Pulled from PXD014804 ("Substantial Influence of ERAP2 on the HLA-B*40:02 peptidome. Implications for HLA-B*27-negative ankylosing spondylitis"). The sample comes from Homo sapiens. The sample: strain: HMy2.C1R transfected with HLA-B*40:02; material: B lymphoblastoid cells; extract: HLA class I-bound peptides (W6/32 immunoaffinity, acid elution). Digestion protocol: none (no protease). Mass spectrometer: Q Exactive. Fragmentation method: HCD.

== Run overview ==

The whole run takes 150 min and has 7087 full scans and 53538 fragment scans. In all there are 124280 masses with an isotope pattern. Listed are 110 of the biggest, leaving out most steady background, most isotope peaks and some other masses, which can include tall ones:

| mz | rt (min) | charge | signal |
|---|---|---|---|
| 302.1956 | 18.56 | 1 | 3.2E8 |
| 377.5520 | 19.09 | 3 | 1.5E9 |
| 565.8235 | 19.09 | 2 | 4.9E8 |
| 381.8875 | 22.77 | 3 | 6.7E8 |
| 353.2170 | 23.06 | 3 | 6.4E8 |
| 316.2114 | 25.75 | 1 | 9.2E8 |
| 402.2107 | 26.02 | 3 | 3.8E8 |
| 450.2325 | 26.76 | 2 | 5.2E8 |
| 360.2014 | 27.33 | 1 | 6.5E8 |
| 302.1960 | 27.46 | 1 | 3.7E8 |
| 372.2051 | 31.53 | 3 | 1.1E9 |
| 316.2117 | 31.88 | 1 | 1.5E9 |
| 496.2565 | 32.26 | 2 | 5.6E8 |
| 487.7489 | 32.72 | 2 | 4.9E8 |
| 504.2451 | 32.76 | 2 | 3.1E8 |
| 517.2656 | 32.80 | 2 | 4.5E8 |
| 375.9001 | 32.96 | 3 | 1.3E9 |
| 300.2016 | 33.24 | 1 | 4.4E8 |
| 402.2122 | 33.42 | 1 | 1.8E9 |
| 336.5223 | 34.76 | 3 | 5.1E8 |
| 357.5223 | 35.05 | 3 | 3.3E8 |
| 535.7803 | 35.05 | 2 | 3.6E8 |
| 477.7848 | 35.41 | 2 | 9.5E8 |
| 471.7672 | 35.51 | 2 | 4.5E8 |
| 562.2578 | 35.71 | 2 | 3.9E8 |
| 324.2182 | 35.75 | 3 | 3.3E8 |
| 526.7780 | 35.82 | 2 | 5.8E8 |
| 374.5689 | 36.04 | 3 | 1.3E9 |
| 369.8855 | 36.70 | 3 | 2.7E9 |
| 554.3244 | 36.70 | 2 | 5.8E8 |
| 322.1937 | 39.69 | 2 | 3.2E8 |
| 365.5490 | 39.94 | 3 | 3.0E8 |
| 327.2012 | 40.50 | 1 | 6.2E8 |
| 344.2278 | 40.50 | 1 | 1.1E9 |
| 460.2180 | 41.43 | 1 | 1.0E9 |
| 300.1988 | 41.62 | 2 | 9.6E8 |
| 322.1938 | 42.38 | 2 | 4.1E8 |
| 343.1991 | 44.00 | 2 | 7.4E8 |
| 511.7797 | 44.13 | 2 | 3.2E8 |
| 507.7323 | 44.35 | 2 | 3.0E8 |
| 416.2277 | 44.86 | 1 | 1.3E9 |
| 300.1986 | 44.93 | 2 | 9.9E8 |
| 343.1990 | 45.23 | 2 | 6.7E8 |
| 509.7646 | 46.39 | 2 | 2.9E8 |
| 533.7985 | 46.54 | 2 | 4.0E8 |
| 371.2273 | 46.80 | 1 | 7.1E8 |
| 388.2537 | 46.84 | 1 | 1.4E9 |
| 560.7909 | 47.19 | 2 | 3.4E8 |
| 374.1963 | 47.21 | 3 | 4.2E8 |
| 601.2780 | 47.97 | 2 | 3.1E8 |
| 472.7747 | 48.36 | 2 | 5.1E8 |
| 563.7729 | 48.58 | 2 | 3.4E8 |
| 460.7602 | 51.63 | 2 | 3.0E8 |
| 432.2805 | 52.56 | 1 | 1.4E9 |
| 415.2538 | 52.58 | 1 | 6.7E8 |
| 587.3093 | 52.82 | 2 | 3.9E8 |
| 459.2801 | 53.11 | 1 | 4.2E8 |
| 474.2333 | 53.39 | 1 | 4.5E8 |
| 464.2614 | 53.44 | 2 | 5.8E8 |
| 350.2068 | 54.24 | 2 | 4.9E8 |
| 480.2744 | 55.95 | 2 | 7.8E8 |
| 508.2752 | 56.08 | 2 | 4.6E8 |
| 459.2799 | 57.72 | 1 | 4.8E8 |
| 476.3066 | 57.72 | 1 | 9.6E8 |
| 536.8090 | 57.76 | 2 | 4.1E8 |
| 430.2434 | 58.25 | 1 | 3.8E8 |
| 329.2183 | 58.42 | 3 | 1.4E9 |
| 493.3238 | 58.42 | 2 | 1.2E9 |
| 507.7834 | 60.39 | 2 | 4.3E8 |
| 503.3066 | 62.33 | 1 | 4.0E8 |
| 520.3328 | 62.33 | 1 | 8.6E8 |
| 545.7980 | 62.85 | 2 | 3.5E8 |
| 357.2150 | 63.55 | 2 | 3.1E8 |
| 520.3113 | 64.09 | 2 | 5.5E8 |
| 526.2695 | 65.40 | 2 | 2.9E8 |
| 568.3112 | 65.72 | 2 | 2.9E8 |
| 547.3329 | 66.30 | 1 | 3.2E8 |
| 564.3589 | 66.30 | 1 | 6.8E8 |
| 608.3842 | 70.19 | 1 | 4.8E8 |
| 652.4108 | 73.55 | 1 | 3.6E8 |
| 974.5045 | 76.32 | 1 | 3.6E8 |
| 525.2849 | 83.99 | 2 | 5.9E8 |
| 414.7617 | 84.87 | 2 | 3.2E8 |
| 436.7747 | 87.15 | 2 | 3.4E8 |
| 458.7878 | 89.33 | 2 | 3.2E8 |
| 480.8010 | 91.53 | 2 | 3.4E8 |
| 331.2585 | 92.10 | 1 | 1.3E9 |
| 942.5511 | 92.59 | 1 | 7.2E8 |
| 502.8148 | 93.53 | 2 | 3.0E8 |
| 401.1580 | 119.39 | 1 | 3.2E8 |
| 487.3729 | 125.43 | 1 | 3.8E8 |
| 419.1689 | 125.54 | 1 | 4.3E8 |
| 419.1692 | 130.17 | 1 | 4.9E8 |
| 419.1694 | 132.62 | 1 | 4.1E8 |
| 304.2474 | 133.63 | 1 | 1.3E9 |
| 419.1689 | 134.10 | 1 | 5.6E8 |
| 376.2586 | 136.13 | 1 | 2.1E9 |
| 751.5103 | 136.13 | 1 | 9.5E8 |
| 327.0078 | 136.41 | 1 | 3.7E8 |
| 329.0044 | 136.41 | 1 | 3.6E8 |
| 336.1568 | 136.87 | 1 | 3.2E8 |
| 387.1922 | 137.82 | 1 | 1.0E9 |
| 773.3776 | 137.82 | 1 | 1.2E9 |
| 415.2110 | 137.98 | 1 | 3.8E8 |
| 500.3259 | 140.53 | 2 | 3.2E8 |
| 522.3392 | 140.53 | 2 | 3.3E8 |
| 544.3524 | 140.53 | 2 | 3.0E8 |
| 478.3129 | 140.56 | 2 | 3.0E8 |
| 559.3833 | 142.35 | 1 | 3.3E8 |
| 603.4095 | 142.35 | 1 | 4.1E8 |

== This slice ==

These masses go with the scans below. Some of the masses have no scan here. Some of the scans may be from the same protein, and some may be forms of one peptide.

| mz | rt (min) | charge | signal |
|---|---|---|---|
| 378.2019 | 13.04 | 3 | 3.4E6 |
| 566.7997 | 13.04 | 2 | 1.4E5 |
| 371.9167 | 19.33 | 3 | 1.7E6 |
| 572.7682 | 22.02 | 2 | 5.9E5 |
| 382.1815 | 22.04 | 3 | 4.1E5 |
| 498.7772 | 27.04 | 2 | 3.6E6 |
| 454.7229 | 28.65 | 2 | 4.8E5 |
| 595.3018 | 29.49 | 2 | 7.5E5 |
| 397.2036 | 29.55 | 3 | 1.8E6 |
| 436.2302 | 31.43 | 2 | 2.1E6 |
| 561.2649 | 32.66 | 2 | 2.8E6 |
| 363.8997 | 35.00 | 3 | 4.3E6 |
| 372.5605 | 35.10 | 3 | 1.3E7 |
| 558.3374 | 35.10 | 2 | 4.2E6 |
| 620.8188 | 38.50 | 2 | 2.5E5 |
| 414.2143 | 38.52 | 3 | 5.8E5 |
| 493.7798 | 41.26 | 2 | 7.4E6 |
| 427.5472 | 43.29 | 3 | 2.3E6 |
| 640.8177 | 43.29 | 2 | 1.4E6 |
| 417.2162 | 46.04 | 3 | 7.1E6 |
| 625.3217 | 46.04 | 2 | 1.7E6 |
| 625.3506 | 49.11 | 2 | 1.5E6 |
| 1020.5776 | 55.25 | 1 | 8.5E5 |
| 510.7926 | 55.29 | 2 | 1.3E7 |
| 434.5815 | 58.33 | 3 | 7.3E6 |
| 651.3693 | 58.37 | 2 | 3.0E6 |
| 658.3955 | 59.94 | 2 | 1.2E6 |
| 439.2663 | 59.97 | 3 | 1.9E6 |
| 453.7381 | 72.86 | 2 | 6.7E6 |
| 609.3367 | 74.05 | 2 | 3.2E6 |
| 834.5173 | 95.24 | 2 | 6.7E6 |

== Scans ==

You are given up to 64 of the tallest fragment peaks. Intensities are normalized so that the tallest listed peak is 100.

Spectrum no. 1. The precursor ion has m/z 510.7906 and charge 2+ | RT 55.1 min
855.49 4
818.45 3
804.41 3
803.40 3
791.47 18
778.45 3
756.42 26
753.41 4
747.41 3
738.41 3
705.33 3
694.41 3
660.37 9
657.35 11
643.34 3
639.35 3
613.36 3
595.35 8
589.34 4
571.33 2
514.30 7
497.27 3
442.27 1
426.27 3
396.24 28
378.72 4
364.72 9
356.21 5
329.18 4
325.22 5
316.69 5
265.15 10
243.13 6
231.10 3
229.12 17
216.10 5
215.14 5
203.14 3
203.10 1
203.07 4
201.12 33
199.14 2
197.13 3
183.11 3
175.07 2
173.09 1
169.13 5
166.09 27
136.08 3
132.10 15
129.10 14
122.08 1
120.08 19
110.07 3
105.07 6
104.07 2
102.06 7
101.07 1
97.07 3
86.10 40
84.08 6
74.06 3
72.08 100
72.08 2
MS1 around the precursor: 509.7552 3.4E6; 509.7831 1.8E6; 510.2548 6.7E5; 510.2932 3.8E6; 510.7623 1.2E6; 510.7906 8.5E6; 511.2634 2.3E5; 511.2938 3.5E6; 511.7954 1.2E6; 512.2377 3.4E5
Rank 1: IEKASQVVF, probability 95%
Protein: Kinesin-like protein KIF14 (KIF14, Q15058)
Fragment assignments: [(72.08, "imm(V)"), (84.08, "imm(K-NH3)"), (86.10, "imm(L/I)"), (101.07, "imm(Q)"), (102.06, "imm(E)"), (120.08, "imm(F)"), (166.09, "y1"), (199.14, "internal-VV"), (215.14, "a2"), (216.10, "internal-SQ"), (243.13, "b2"), (265.15, "y2"), (329.18, "b6^2"), (378.72, "b7^2"), (442.27, "b4"), (639.35, "b6-H2O"), (657.35, "b6"), (738.41, "b7-H2O"), (756.42, "b7"), (778.45, "y7"), (855.49, "b8")]

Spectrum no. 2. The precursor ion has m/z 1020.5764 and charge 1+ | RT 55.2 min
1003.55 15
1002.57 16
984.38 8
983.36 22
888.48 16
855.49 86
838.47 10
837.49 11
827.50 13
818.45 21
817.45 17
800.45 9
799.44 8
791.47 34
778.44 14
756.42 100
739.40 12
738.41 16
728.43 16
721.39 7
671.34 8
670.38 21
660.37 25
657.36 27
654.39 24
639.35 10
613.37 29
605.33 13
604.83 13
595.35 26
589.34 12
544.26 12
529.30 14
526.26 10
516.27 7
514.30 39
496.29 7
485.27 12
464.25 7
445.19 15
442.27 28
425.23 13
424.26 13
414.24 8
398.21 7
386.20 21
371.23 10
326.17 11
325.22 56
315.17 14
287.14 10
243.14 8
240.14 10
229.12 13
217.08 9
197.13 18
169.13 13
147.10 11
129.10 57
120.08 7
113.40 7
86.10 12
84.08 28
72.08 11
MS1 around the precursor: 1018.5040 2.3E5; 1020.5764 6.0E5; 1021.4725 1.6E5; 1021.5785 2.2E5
The same neutral mass as scan 1, at another charge and at about the same time. Recurring here: scan 1's b2, b4, b6, b7, b8 and y7.
Rank 1: IEKASQVVF, probability 99%
Protein: Kinesin-like protein KIF14 (KIF14, Q15058)
Fragment assignments: [(72.08, "imm(V)"), (84.08, "imm(K-NH3)"), (86.10, "imm(L/I)"), (120.08, "imm(F)"), (243.14, "b2"), (287.14, "internal-ASQ"), (315.17, "internal-SQV"), (371.23, "b3"), (386.20, "internal-ASQV"), (414.24, "internal-SQVV"), (424.26, "b4-H2O"), (425.23, "b4-NH3"), (442.27, "b4"), (529.30, "b5"), (639.35, "b6-H2O"), (657.36, "b6"), (728.43, "a7"), (738.41, "b7-H2O"), (739.40, "b7-NH3"), (756.42, "b7"), (778.44, "y7"), (827.50, "a8"), (837.49, "b8-H2O"), (838.47, "b8-NH3"), (855.49, "b8"), (1002.57, "p-H2O"), (1003.55, "p-NH3")]
Probably co-isolated: VEPVKTYAL [z=1] - b2 229.12, b3 326.17, y5 595.35, b6 654.39, y7 791.47, b7 817.45, b8 888.48

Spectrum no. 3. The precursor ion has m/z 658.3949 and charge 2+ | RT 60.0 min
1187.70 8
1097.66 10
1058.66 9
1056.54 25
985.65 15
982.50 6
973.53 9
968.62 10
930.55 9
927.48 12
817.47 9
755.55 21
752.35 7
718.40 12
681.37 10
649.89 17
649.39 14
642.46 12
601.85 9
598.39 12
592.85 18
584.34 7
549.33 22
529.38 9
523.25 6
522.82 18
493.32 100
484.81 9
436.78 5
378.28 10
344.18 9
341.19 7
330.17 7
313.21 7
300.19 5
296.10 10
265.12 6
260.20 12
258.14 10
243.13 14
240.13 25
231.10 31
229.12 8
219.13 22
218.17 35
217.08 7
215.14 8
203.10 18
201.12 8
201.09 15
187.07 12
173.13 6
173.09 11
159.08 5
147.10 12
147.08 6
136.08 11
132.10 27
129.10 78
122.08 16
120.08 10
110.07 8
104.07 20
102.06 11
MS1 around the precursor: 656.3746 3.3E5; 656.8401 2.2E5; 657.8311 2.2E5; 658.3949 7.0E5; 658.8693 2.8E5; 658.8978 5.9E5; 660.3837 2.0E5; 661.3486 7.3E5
Rank 1: KEKLVKEIESL, probability 99%
Protein: Golgin subfamily B member 1 (GOLGB1, Q14789)
Fragment assignments: [(102.06, "imm(E)"), (132.10, "y1"), (201.12, "y2-H2O"), (219.13, "y2"), (240.13, "b2-H2O"), (258.14, "b2"), (330.17, "y3-H2O"), (484.81, "b8^2"), (549.33, "b9^2"), (584.34, "b10-NH3^2"), (592.85, "b10^2"), (598.39, "b5"), (649.39, "p-H2O^2"), (649.89, "p-H2O^2 M+1"), (718.40, "y6"), (817.47, "y7"), (930.55, "y8"), (968.62, "b8"), (1097.66, "b9"), (1187.70, "y10")]

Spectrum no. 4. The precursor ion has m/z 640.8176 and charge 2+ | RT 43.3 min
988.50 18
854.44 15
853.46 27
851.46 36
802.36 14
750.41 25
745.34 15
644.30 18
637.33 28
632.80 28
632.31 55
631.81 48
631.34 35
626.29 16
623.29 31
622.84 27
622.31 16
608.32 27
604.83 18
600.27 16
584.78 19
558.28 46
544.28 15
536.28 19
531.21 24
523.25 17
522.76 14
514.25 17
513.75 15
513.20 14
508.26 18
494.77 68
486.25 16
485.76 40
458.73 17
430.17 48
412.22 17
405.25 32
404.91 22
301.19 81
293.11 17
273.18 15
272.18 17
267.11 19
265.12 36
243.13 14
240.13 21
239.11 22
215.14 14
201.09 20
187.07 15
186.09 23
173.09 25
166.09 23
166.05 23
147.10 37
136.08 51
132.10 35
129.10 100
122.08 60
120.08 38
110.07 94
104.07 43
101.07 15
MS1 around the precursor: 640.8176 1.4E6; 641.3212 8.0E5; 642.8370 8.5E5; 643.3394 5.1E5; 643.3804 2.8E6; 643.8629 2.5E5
Rank 1: YEHTLTGKNAF, probability 99%
Protein: Antizyme inhibitor 1 (AZIN1, O14977)
Fragment assignments: [(110.07, "imm(H)"), (120.08, "imm(F)"), (136.08, "imm(Y)"), (166.09, "y1"), (186.09, "internal-NA"), (215.14, "internal-TL"), (239.11, "internal-HT"), (265.12, "a2"), (267.11, "internal-EH"), (293.11, "b2"), (430.17, "b3"), (485.76, "y9-H2O^2"), (486.25, "y9-NH3^2"), (494.77, "y9^2"), (513.20, "b4-H2O"), (513.75, "b9-H2O^2"), (514.25, "b9-NH3^2"), (522.76, "b9^2"), (531.21, "b4"), (536.28, "y5"), (558.28, "b10^2"), (626.29, "b5-H2O"), (631.81, "p-H2O^2"), (632.31, "p-NH3^2"), (637.33, "y6"), (644.30, "b5"), (745.34, "b6"), (750.41, "y7"), (802.36, "b7"), (851.46, "y8")]

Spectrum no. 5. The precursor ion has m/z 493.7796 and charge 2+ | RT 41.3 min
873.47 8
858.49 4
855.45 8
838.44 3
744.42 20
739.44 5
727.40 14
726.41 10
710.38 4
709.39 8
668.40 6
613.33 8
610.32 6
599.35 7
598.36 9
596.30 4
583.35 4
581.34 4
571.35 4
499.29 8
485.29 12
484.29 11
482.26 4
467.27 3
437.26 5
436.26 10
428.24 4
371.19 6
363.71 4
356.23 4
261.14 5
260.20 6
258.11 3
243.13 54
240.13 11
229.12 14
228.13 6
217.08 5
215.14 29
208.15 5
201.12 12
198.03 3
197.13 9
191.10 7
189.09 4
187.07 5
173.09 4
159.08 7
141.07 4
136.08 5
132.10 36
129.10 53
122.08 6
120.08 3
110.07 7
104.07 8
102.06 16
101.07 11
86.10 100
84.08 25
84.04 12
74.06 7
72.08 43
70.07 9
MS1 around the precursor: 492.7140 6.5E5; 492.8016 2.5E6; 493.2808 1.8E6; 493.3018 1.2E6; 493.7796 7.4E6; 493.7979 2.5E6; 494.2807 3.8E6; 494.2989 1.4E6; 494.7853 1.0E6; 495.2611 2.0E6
Rank 1: LEKQVQEL, probability 98%
Protein: Golgin subfamily B member 1 (GOLGB1, Q14789)
Fragment assignments: [(72.08, "imm(V)"), (84.04, "imm(E-H2O)"), (84.08, "imm(K-NH3)"), (86.10, "imm(L/I)"), (101.07, "imm(Q)"), (102.06, "imm(E)"), (132.10, "y1"), (215.14, "a2"), (228.13, "internal-QV"), (243.13, "b2"), (258.11, "internal-QE"), (261.14, "y2"), (356.23, "internal-KQV"), (363.71, "b6^2"), (371.19, "y3-H2O"), (482.26, "b4-NH3"), (484.29, "internal-KQVQ"), (499.29, "b4"), (598.36, "b5"), (709.39, "b6-NH3"), (726.41, "b6"), (727.40, "y6-NH3"), (744.42, "y6"), (838.44, "b7-NH3"), (855.45, "b7"), (873.47, "y7")]

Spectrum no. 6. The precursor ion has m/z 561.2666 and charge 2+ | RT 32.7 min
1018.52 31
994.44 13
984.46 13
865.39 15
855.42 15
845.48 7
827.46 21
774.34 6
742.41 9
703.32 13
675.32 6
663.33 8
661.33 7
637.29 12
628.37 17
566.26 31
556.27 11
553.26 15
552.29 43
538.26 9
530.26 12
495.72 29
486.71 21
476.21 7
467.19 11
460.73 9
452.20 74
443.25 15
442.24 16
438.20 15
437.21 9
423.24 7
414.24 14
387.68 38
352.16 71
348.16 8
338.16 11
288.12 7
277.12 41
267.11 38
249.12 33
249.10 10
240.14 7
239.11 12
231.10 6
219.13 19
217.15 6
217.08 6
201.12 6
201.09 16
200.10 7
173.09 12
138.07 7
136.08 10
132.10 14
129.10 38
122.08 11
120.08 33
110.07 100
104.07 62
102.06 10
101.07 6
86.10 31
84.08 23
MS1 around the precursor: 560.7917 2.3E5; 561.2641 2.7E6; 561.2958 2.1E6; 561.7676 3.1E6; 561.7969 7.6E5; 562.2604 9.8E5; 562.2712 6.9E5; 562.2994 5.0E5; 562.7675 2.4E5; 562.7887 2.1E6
Rank 1: HEAEVHAESL, probability 99%
Protein: Golgin subfamily B member 1 (GOLGB1, Q14789)
Fragment assignments: [(86.10, "imm(L/I)"), (102.06, "imm(E)"), (110.07, "imm(H)"), (132.10, "y1"), (173.09, "internal-EA-CO"), (201.09, "internal-EA"), (201.12, "y2-H2O"), (217.08, "internal-ES"), (219.13, "y2"), (239.11, "a2"), (249.10, "b2-H2O"), (267.11, "b2"), (288.12, "internal-AES"), (352.16, "b6^2"), (387.68, "b7^2"), (437.21, "internal-AEVH"), (452.20, "b8^2"), (467.19, "b4"), (486.71, "b9-H2O^2"), (495.72, "b9^2"), (538.26, "y5-H2O"), (556.27, "y5"), (566.26, "b5"), (675.32, "a6"), (703.32, "b6"), (855.42, "y8"), (984.46, "y9")]

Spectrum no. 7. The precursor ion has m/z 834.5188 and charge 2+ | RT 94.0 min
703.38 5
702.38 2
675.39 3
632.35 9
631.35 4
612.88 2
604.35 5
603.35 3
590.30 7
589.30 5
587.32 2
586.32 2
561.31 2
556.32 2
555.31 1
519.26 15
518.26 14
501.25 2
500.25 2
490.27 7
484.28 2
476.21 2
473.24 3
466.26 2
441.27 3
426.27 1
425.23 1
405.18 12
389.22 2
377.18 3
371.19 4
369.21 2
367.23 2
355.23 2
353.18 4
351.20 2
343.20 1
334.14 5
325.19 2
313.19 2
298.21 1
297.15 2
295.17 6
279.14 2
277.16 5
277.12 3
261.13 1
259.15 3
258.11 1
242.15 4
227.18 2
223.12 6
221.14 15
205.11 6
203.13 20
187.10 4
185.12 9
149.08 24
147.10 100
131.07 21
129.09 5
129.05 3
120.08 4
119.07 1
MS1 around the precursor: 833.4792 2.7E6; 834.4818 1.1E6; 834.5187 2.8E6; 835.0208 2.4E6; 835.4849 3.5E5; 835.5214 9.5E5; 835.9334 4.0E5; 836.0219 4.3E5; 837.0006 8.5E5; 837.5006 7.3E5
Rank 1: no confident match

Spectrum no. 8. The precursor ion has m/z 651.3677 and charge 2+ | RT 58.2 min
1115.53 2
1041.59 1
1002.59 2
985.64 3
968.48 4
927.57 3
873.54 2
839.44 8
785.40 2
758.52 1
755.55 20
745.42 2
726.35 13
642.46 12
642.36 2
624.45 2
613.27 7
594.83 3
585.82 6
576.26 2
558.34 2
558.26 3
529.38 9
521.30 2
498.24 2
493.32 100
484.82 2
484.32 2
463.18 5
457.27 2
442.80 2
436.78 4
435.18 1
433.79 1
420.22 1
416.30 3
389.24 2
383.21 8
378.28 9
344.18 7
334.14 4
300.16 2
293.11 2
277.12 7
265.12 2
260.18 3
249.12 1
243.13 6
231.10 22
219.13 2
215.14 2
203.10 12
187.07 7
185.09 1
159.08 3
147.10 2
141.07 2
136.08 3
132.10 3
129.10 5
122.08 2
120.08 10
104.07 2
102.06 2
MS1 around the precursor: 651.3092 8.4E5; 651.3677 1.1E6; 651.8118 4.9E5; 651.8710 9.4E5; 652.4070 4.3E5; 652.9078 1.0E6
Rank 1: GEIEDKLKKEL, probability 90%
Protein: Golgin subfamily B member 1 (GOLGB1, Q14789)
Fragment assignments: [(102.06, "imm(E)"), (132.10, "y1"), (159.08, "a2"), (187.07, "b2"), (243.13, "y2-H2O"), (300.16, "b3"), (389.24, "y3"), (521.30, "b9^2"), (558.34, "y9^2"), (585.82, "b10^2"), (642.36, "p-H2O^2"), (758.52, "y6"), (785.40, "b7"), (873.54, "y7"), (1002.59, "y8"), (1041.59, "b9")]

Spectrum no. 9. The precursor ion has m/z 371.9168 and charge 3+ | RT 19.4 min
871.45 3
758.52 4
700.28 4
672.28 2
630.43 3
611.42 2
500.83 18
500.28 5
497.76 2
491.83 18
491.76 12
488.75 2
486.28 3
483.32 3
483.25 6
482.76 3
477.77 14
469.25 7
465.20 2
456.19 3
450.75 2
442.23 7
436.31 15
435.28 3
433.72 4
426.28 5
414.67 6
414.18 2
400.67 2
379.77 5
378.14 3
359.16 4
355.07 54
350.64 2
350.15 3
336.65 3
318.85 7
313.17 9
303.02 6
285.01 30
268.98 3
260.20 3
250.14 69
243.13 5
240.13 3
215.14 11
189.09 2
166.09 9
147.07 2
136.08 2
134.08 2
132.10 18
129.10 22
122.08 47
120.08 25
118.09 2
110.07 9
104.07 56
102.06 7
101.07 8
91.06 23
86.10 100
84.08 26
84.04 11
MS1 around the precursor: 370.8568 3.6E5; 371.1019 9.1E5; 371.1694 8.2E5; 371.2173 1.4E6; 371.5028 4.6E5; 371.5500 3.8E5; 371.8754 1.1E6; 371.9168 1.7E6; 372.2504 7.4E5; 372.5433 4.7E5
Rank 1: IEIKNKKKL, probability 75%; or EIIKRTLKI, probability 20%
Different peptides fit this precursor.
Protein: Golgi-specific brefeldin A-resistance guanine nucleotide exchange factor 1 (GBF1, Q92538), if the peptide is right
Fragment assignments, taking the likeliest candidate: [(84.04, "imm(E-H2O)"), (84.08, "imm(K-NH3)"), (86.10, "imm(L/I)"), (102.06, "imm(E)"), (132.10, "y1"), (215.14, "a2"), (243.13, "b2"), (260.20, "y2"), (379.77, "y6^2"), (436.31, "y7^2"), (491.83, "b8^2"), (500.83, "y8^2"), (630.43, "y5"), (758.52, "y6")]

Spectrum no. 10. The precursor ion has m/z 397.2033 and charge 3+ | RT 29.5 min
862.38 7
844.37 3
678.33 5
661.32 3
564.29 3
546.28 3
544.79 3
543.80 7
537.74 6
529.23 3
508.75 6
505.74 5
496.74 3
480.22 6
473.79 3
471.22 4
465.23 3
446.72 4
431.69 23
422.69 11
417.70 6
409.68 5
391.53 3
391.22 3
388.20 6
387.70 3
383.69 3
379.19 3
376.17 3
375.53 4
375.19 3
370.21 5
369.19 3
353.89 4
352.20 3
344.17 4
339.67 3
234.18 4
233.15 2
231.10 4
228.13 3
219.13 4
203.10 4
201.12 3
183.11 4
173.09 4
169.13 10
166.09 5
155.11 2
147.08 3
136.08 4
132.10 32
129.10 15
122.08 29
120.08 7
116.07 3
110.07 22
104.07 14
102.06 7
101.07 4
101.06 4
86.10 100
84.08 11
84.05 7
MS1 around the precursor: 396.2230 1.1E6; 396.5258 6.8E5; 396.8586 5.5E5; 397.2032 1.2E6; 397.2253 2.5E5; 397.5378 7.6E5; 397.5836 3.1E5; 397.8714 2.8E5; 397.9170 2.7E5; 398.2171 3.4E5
Rank 1: TEQHHTQPVL, probability 90%
Protein: Golgin subfamily B member 1 (GOLGB1, Q14789)
Fragment assignments: [(84.05, "imm(E-H2O)"), (86.10, "imm(L/I)"), (101.07, "imm(Q)"), (102.06, "imm(E)"), (110.07, "imm(H)"), (132.10, "y1"), (203.10, "a2"), (231.10, "b2"), (376.17, "internal-HHT"), (422.69, "b7-H2O^2"), (431.69, "b7^2"), (471.22, "b8-H2O^2"), (480.22, "b8^2"), (844.37, "b7-H2O"), (862.38, "b7")]

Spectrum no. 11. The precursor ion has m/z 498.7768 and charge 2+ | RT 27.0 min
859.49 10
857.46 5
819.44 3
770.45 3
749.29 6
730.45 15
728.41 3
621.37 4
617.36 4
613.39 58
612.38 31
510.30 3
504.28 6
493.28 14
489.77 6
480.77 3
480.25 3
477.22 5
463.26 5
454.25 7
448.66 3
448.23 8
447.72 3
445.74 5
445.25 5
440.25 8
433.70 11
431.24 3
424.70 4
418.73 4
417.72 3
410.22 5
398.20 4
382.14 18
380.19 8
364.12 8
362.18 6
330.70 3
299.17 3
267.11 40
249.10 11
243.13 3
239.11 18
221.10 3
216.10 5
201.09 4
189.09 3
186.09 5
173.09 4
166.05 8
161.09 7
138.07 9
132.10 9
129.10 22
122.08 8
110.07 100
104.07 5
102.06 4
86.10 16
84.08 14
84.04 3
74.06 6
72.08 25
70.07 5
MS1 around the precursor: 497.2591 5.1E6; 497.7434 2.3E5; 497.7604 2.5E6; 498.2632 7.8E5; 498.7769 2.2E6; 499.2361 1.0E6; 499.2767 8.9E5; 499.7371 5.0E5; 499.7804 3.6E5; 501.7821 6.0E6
Rank 1: HELLKTNAA, probability 99%
Protein: Golgi-specific brefeldin A-resistance guanine nucleotide exchange factor 1 (GBF1, Q92538)
Fragment assignments: [(74.06, "imm(T)"), (84.04, "imm(E-H2O)"), (84.08, "imm(K-NH3)"), (86.10, "imm(L/I)"), (102.06, "imm(E)"), (110.07, "imm(H)"), (161.09, "y2"), (186.09, "internal-NA"), (216.10, "internal-TN"), (239.11, "a2"), (243.13, "internal-EL"), (249.10, "b2-H2O"), (267.11, "b2"), (362.18, "b3-H2O"), (380.19, "b3"), (410.22, "b7-NH3^2"), (418.73, "b7^2"), (445.25, "b8-H2O^2"), (445.74, "b8-NH3^2"), (454.25, "b8^2"), (489.77, "p-H2O^2"), (493.28, "b4"), (504.28, "y5"), (617.36, "y6"), (621.37, "b5"), (730.45, "y7"), (819.44, "b7-NH3"), (859.49, "y8")]

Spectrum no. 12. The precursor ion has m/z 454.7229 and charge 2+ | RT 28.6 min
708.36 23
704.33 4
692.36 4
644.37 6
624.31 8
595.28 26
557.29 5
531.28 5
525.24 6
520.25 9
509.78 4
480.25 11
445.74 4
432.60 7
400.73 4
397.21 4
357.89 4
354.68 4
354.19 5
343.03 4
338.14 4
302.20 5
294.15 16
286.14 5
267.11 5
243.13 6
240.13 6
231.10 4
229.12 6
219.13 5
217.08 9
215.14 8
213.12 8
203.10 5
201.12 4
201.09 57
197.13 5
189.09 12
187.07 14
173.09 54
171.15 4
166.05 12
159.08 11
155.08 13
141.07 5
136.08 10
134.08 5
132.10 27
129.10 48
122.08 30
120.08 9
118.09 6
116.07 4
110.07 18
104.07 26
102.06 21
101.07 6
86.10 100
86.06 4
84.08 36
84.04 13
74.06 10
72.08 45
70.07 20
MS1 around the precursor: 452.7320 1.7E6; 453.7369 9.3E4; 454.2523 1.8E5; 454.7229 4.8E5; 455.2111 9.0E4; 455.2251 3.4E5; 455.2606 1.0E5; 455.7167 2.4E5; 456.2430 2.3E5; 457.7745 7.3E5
Rank 1: AEIDSVKM(+15.99), probability 99%
Protein: Kinesin-like protein KIF14 (KIF14, Q15058)
Fragment assignments: [(72.08, "imm(V)"), (84.04, "imm(E-H2O)"), (84.08, "imm(K-NH3)"), (86.10, "imm(L/I)"), (102.06, "imm(E)"), (166.05, "y1"), (173.09, "a2"), (201.09, "b2"), (201.12, "internal-ID-CO"), (215.14, "internal-EI-CO"), (229.12, "internal-ID"), (243.13, "internal-EI"), (294.15, "y2"), (354.68, "y6^2"), (480.25, "y4"), (531.28, "y5-CH4SO"), (595.28, "y5"), (644.37, "y6-CH4SO"), (708.36, "y6")]

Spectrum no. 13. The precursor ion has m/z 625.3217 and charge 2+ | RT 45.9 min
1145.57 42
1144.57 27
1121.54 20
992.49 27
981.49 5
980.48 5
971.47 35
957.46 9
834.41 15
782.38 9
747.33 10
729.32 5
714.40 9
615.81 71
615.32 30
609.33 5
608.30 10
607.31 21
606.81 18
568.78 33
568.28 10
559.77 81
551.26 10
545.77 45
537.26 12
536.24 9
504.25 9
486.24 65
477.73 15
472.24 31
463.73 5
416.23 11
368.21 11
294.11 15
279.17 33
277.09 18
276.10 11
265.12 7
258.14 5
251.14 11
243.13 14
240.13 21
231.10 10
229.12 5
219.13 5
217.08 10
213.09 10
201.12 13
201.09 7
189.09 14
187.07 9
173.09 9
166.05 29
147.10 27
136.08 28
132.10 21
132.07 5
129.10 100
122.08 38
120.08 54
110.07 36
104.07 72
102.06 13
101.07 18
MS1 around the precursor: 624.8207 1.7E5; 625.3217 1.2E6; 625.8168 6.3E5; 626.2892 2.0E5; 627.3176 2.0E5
Rank 1: KEYDRAAHFL, probability 99%
Protein: Cell division cycle protein 23 homolog (CDC23, Q9UJX2)
Fragment assignments: [(102.06, "imm(E)"), (110.07, "imm(H)"), (120.08, "imm(F)"), (132.10, "y1"), (136.08, "imm(Y)"), (240.13, "b2-H2O"), (258.14, "b2"), (279.17, "y2"), (416.23, "y3"), (477.73, "b8-NH3^2"), (486.24, "b8^2"), (536.24, "b4"), (551.26, "b9-NH3^2"), (559.77, "b9^2"), (714.40, "y6"), (834.41, "b7"), (971.47, "b8"), (992.49, "y8"), (1121.54, "y9")]

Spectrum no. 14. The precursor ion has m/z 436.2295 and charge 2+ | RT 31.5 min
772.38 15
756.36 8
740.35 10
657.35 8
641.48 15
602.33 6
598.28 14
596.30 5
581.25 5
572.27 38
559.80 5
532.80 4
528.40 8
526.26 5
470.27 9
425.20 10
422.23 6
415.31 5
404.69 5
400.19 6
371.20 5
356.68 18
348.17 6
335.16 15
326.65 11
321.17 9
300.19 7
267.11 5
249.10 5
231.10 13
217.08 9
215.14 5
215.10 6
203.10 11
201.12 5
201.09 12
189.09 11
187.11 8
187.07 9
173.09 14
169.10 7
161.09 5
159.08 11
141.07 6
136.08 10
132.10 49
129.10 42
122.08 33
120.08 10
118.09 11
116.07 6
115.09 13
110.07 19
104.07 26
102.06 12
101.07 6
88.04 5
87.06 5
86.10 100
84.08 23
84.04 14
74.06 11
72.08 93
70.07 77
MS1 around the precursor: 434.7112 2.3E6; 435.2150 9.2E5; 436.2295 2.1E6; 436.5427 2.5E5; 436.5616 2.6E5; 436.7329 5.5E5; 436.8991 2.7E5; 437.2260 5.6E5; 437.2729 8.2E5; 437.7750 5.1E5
Rank 1: VDKDNPAL, probability 40%; or VDKGGDPAL, probability 35%
Different peptides fit this precursor.
Protein: Protein ZNRD2 (ZNRD2, O60232), if the peptide is right
Fragment assignments, taking the likeliest candidate: [(70.07, "imm(P)"), (72.08, "imm(V)"), (84.08, "imm(K-NH3)"), (86.10, "imm(L/I)"), (87.06, "imm(N)"), (88.04, "imm(D)"), (132.10, "y1"), (169.10, "internal-PA"), (187.11, "a2"), (215.10, "b2"), (300.19, "y3"), (326.65, "b6-NH3^2"), (335.16, "b6^2"), (572.27, "b5"), (657.35, "y6"), (740.35, "b7"), (772.38, "y7")]

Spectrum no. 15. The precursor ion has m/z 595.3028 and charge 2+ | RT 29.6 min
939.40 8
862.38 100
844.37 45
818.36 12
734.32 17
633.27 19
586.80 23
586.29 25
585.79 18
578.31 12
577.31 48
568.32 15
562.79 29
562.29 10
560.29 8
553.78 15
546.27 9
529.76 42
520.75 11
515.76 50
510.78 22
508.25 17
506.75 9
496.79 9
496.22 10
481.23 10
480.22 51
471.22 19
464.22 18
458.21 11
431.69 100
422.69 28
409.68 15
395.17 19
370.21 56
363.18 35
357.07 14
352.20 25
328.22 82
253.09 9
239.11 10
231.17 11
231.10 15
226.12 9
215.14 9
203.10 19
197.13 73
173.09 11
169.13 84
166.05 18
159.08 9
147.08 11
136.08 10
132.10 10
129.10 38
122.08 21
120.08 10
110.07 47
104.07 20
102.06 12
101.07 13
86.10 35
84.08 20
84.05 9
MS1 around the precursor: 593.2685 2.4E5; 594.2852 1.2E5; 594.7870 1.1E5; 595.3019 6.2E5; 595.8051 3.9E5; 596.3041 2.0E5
Same neutral mass as scan 10, in a different charge state and at about the same time. Shared peaks include scan 10's b2, b7, b7^2, b8^2 and y1.
Rank 1: TEQHHTQPVL, probability 99%
Protein: Golgin subfamily B member 1 (GOLGB1, Q14789)
Fragment assignments: [(84.05, "imm(E-H2O)"), (86.10, "imm(L/I)"), (101.07, "imm(Q)"), (102.06, "imm(E)"), (110.07, "imm(H)"), (132.10, "y1"), (169.13, "internal-PV-CO"), (197.13, "internal-PV"), (203.10, "a2"), (226.12, "internal-QP"), (231.10, "b2"), (231.17, "y2"), (239.11, "internal-HT"), (328.22, "y3"), (395.17, "internal-EQH"), (422.69, "b7-H2O^2"), (431.69, "b7^2"), (464.22, "internal-HTQP"), (471.22, "b8-H2O^2"), (480.22, "b8^2"), (496.22, "b4"), (520.75, "b9-H2O^2"), (529.76, "b9^2"), (586.29, "p-H2O^2"), (633.27, "b5"), (734.32, "b6"), (844.37, "b7-H2O"), (862.38, "b7")]

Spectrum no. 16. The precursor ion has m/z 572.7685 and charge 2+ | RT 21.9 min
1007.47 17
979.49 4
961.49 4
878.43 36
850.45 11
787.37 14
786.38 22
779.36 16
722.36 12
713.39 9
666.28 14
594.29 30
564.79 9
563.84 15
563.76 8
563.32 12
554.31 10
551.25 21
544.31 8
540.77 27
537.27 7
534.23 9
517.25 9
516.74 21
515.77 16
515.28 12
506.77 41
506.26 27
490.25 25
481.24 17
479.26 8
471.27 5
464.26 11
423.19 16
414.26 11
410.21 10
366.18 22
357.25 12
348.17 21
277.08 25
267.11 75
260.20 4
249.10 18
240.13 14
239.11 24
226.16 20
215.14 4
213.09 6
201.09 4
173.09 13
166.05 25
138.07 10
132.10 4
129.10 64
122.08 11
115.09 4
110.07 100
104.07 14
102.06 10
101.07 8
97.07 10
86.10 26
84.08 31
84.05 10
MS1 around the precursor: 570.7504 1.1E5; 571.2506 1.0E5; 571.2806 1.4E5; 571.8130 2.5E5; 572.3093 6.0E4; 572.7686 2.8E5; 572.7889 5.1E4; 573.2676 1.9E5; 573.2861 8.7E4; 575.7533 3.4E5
Rank 1: HEVLDQKEM(+15.99), probability 99%
Protein: Golgin subfamily B member 1 (GOLGB1, Q14789)
Fragment assignments: [(84.05, "imm(E-H2O)"), (84.08, "imm(K-NH3)"), (86.10, "imm(L/I)"), (101.07, "imm(Q)"), (102.06, "imm(E)"), (110.07, "imm(H)"), (166.05, "y1"), (239.11, "a2"), (240.13, "b4^2"), (249.10, "b2-H2O"), (267.11, "b2"), (277.08, "y2-H2O"), (348.17, "b3-H2O"), (366.18, "b3"), (423.19, "y3"), (479.26, "b4"), (481.24, "b8-H2O^2"), (490.25, "b8^2"), (534.23, "y4-NH3"), (540.77, "p-CH4SO^2"), (551.25, "y4"), (563.76, "p-H2O^2"), (594.29, "b5"), (666.28, "y5"), (722.36, "b6"), (779.36, "y6"), (850.45, "b7"), (878.43, "y7"), (961.49, "b8-H2O"), (979.49, "b8"), (1007.47, "y8")]

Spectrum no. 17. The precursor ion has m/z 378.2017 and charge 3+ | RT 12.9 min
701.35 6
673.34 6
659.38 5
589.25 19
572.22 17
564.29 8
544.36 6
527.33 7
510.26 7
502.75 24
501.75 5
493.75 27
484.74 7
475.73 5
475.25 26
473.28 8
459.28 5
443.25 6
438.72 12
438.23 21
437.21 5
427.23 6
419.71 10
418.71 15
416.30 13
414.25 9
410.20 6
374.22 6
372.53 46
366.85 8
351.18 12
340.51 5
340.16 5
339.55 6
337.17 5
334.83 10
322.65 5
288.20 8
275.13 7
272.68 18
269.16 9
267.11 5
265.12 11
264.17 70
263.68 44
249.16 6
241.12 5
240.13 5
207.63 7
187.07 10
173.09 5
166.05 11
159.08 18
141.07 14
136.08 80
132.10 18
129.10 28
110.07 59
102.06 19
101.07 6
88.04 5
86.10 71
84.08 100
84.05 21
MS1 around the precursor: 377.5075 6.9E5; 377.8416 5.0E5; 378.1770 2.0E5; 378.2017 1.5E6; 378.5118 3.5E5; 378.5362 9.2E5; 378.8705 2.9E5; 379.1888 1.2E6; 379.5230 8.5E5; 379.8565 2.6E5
Rank 1: KESEDQKRL, probability 90%
Protein: MICOS complex subunit MIC19 (CHCHD3, Q9NX63)
Fragment assignments: [(84.05, "imm(E-H2O)"), (84.08, "imm(K-NH3)"), (86.10, "imm(L/I)"), (88.04, "imm(D)"), (101.07, "imm(Q)"), (102.06, "imm(E)"), (132.10, "y1"), (173.09, "b3^2"), (240.13, "b2-H2O"), (241.12, "b2-NH3"), (264.17, "y4-NH3^2"), (272.68, "y4^2"), (288.20, "y2"), (372.53, "p-NH3^3"), (416.30, "y3"), (438.23, "y7^2"), (493.75, "y8-H2O^2"), (502.75, "y8^2"), (527.33, "y4-NH3"), (544.36, "y4"), (572.22, "b5-NH3"), (589.25, "b5"), (659.38, "y5")]

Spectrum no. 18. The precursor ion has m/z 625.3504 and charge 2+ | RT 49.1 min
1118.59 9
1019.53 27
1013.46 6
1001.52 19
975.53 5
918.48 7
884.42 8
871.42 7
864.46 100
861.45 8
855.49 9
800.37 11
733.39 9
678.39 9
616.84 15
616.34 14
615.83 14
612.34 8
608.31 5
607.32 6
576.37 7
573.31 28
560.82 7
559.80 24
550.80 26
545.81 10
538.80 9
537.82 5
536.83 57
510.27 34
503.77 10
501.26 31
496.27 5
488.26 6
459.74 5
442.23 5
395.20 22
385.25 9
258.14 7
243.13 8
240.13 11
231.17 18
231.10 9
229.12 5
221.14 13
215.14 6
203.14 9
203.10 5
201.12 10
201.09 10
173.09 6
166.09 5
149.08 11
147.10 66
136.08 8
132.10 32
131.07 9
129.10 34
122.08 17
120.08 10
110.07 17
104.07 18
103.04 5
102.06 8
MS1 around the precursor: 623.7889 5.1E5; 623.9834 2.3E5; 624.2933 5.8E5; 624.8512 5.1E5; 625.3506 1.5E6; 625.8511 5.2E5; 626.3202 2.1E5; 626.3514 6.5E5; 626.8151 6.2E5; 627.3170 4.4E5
Rank 1: KEHPQLGAGTVL, probability 99%
Protein: Natural cytotoxicity triggering receptor 3 (NCR3, O14931)
Fragment assignments: [(102.06, "imm(E)"), (110.07, "imm(H)"), (132.10, "y1"), (231.17, "y2"), (240.13, "b2-H2O"), (258.14, "b2"), (395.20, "b3"), (459.74, "b9^2"), (501.26, "b10-H2O^2"), (510.27, "b10^2"), (550.80, "b11-H2O^2"), (559.80, "b11^2"), (616.34, "p-H2O^2"), (616.84, "p-NH3^2"), (733.39, "b6"), (855.49, "y9"), (861.45, "b8"), (918.48, "b9"), (975.53, "y10-NH3"), (1001.52, "b10-H2O"), (1019.53, "b10"), (1118.59, "b11")]

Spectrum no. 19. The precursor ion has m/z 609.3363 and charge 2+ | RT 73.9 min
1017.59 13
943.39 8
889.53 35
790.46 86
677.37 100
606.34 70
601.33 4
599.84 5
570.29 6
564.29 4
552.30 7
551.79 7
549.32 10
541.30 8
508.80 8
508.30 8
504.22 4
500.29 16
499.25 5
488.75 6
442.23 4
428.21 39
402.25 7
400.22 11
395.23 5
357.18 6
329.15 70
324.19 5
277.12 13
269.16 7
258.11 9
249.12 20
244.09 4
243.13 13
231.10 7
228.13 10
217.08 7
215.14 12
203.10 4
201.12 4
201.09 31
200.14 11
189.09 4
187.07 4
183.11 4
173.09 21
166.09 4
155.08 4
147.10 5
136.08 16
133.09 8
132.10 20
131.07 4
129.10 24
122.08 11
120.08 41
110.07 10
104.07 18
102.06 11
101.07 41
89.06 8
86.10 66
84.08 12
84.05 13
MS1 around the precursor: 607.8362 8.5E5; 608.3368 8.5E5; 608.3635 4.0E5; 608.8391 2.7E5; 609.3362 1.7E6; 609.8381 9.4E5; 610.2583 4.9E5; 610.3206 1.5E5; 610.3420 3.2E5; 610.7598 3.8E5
Rank 1: AEQVIAGFNRL, probability 99%
Protein: Prefoldin subunit 2 (PFDN2, Q9UHV9)
Fragment assignments: [(84.05, "imm(E-H2O)"), (86.10, "imm(L/I)"), (101.07, "imm(Q)"), (102.06, "imm(E)"), (120.08, "imm(F)"), (132.10, "y1"), (173.09, "a2"), (200.14, "internal-QV-CO"), (201.09, "b2"), (228.13, "internal-QV"), (258.11, "internal-EQ"), (329.15, "b3"), (357.18, "internal-EQV"), (400.22, "a4"), (402.25, "y3"), (428.21, "b4"), (541.30, "b5"), (549.32, "y4"), (606.34, "y5"), (677.37, "y6"), (790.46, "y7"), (889.53, "y8"), (1017.59, "y9")]

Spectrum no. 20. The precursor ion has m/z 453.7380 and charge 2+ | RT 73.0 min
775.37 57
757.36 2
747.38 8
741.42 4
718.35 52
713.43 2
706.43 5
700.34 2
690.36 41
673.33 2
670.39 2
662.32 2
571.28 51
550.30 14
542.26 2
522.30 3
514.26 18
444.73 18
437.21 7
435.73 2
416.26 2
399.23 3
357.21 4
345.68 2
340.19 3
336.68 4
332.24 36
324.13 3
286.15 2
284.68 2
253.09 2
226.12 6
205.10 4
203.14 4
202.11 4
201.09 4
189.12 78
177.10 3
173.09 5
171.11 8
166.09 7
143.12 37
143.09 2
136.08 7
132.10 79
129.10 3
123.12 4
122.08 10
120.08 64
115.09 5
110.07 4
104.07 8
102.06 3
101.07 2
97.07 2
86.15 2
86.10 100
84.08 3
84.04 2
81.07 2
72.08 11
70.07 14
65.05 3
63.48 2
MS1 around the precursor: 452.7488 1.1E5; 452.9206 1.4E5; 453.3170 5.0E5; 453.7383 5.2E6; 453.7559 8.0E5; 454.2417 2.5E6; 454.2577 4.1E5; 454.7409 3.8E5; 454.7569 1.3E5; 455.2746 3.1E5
Rank 1: RELDGFGL, probability 95%
Protein: Cell division cycle protein 23 homolog (CDC23, Q9UJX2)
Fragment assignments: [(84.04, "imm(E-H2O)"), (86.10, "imm(L/I)"), (102.06, "imm(E)"), (120.08, "imm(F)"), (132.10, "y1"), (171.11, "y2-H2O"), (177.10, "internal-GF-CO"), (189.12, "y2"), (205.10, "internal-GF"), (286.15, "b2"), (399.23, "b3"), (444.73, "p-H2O^2"), (514.26, "b4"), (571.28, "b5"), (690.36, "a6"), (700.34, "b6-H2O"), (718.35, "b6"), (747.38, "a7"), (757.36, "b7-H2O"), (775.37, "b7")]

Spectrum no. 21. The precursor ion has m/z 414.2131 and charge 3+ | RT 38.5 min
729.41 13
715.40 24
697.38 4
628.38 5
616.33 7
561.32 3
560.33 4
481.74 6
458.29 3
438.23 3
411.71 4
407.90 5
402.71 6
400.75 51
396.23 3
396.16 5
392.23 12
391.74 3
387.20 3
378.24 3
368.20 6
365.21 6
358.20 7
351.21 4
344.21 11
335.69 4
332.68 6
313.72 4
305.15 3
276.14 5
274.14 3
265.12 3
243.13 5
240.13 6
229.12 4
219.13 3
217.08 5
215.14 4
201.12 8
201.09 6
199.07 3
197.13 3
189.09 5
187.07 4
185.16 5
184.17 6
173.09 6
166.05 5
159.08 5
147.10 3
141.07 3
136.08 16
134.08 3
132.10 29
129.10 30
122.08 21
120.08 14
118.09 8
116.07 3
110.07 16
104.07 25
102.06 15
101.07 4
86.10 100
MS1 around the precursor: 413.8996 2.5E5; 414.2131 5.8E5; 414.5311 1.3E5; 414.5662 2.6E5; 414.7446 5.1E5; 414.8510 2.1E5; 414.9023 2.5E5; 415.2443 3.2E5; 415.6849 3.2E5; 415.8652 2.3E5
Rank 1: REHQLASASEL, probability 98%
Protein: Protein ZNRD2 (ZNRD2, O60232)
Fragment assignments: [(86.10, "imm(L/I)"), (101.07, "imm(Q)"), (102.06, "imm(E)"), (110.07, "imm(H)"), (132.10, "y1"), (243.13, "y2-H2O"), (276.14, "b4^2"), (332.68, "b5^2"), (368.20, "b6^2"), (402.71, "b7-H2O^2"), (411.71, "b7^2"), (438.23, "b8-H2O^2"), (481.74, "b9-H2O^2")]

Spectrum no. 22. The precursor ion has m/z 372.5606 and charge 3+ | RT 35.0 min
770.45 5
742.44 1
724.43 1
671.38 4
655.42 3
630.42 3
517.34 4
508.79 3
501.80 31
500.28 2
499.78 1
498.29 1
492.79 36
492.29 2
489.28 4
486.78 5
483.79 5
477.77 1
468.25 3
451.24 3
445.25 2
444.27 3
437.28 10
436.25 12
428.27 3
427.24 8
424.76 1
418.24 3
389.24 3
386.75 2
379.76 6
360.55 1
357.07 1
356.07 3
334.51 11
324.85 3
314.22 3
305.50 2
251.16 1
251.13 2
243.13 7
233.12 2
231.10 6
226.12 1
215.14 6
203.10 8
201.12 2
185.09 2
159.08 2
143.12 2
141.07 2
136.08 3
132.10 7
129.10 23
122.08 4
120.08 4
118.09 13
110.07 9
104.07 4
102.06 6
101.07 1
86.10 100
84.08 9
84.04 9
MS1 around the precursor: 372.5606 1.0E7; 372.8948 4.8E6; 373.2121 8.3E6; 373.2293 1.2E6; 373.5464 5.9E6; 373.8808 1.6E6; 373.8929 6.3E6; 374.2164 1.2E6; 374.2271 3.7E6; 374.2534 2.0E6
Against scan 8, this peptide measures about 186.06 Da lighter. Shared peaks include that scan's y1 and y3. Shifted by that mass, divided by the ion's charge: that scan's b9^2 to 428.27 (b7^2 here), b10^2 to 492.79 (b8^2 here).
Rank 1: IEDKLKKEL, probability 99%
Protein: Golgin subfamily B member 1 (GOLGB1, Q14789)
Fragment assignments: [(84.04, "imm(E-H2O)"), (84.08, "imm(K-NH3)"), (86.10, "imm(L/I)"), (102.06, "imm(E)"), (132.10, "y1"), (215.14, "a2"), (243.13, "b2"), (379.76, "y6^2"), (389.24, "y3"), (428.27, "b7^2"), (437.28, "y7^2"), (468.25, "b4-H2O"), (483.79, "b8-H2O^2"), (492.79, "b8^2"), (501.80, "y8^2"), (517.34, "y4"), (630.42, "y5")]

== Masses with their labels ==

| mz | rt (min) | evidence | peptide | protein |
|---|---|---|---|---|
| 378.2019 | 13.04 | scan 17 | KESEDQKRL | CHCHD3 |
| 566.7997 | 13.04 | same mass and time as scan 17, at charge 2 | KESEDQKRL | CHCHD3 |
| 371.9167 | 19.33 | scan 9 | IEIKNKKKL (uncertain) | GBF1, if the peptide is right |
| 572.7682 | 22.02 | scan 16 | HEVLDQKEM(+15.99) | GOLGB1 |
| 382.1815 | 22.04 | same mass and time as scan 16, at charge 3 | HEVLDQKEM(+15.99) | GOLGB1 |
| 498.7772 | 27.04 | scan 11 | HELLKTNAA | GBF1 |
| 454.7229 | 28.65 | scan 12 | AEIDSVKM(+15.99) | KIF14 |
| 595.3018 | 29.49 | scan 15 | TEQHHTQPVL | GOLGB1 |
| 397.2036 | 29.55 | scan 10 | TEQHHTQPVL | GOLGB1 |
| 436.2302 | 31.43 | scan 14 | VDKDNPAL (only a guess) | ZNRD2, if the peptide is right |
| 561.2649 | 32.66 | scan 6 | HEAEVHAESL | GOLGB1 |
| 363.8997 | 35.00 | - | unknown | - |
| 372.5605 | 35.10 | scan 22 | IEDKLKKEL | GOLGB1 |
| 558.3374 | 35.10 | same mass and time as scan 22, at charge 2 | IEDKLKKEL | GOLGB1 |
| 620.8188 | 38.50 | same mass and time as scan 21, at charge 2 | REHQLASASEL | ZNRD2 |
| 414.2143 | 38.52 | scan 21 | REHQLASASEL | ZNRD2 |
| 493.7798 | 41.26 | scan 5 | LEKQVQEL | GOLGB1 |
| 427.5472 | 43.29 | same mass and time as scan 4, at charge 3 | YEHTLTGKNAF | AZIN1 |
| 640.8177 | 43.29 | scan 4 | YEHTLTGKNAF | AZIN1 |
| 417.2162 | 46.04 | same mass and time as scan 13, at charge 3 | KEYDRAAHFL | CDC23 |
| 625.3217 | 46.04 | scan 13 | KEYDRAAHFL | CDC23 |
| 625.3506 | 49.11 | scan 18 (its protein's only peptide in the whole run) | KEHPQLGAGTVL | NCR3 (rests on one peptide) |
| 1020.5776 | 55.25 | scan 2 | IEKASQVVF | KIF14 |
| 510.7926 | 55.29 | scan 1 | IEKASQVVF | KIF14 |
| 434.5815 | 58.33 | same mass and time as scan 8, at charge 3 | GEIEDKLKKEL | GOLGB1 |
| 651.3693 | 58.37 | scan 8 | GEIEDKLKKEL | GOLGB1 |
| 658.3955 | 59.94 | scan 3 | KEKLVKEIESL | GOLGB1 |
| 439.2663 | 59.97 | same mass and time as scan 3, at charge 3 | KEKLVKEIESL | GOLGB1 |
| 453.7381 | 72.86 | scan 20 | RELDGFGL | CDC23 |
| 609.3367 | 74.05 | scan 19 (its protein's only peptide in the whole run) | AEQVIAGFNRL | PFDN2 (rests on one peptide) |
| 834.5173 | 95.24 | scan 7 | unknown | - |

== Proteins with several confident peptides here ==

- Scans 1, 2 and 12: 2 peptides of Kinesin-like protein KIF14 (KIF14, Q15058). These scans cover residues 136-143 and 374-382 of its 1648 residues.
- Scans 3, 5, 6, 8, 10, 15, 16 and 22: 7 peptides of Golgin subfamily B member 1 (GOLGB1, Q14789). These scans cover residues 590-598, 1271-1280, 1361-1370, 1583-1593, 2674-2684 and 3093-3100 of its 3259 residues.
- Scans 13 and 20: 2 peptides of Cell division cycle protein 23 homolog (CDC23, Q9UJX2). These scans cover residues 97-106 and 165-172 of its 597 residues.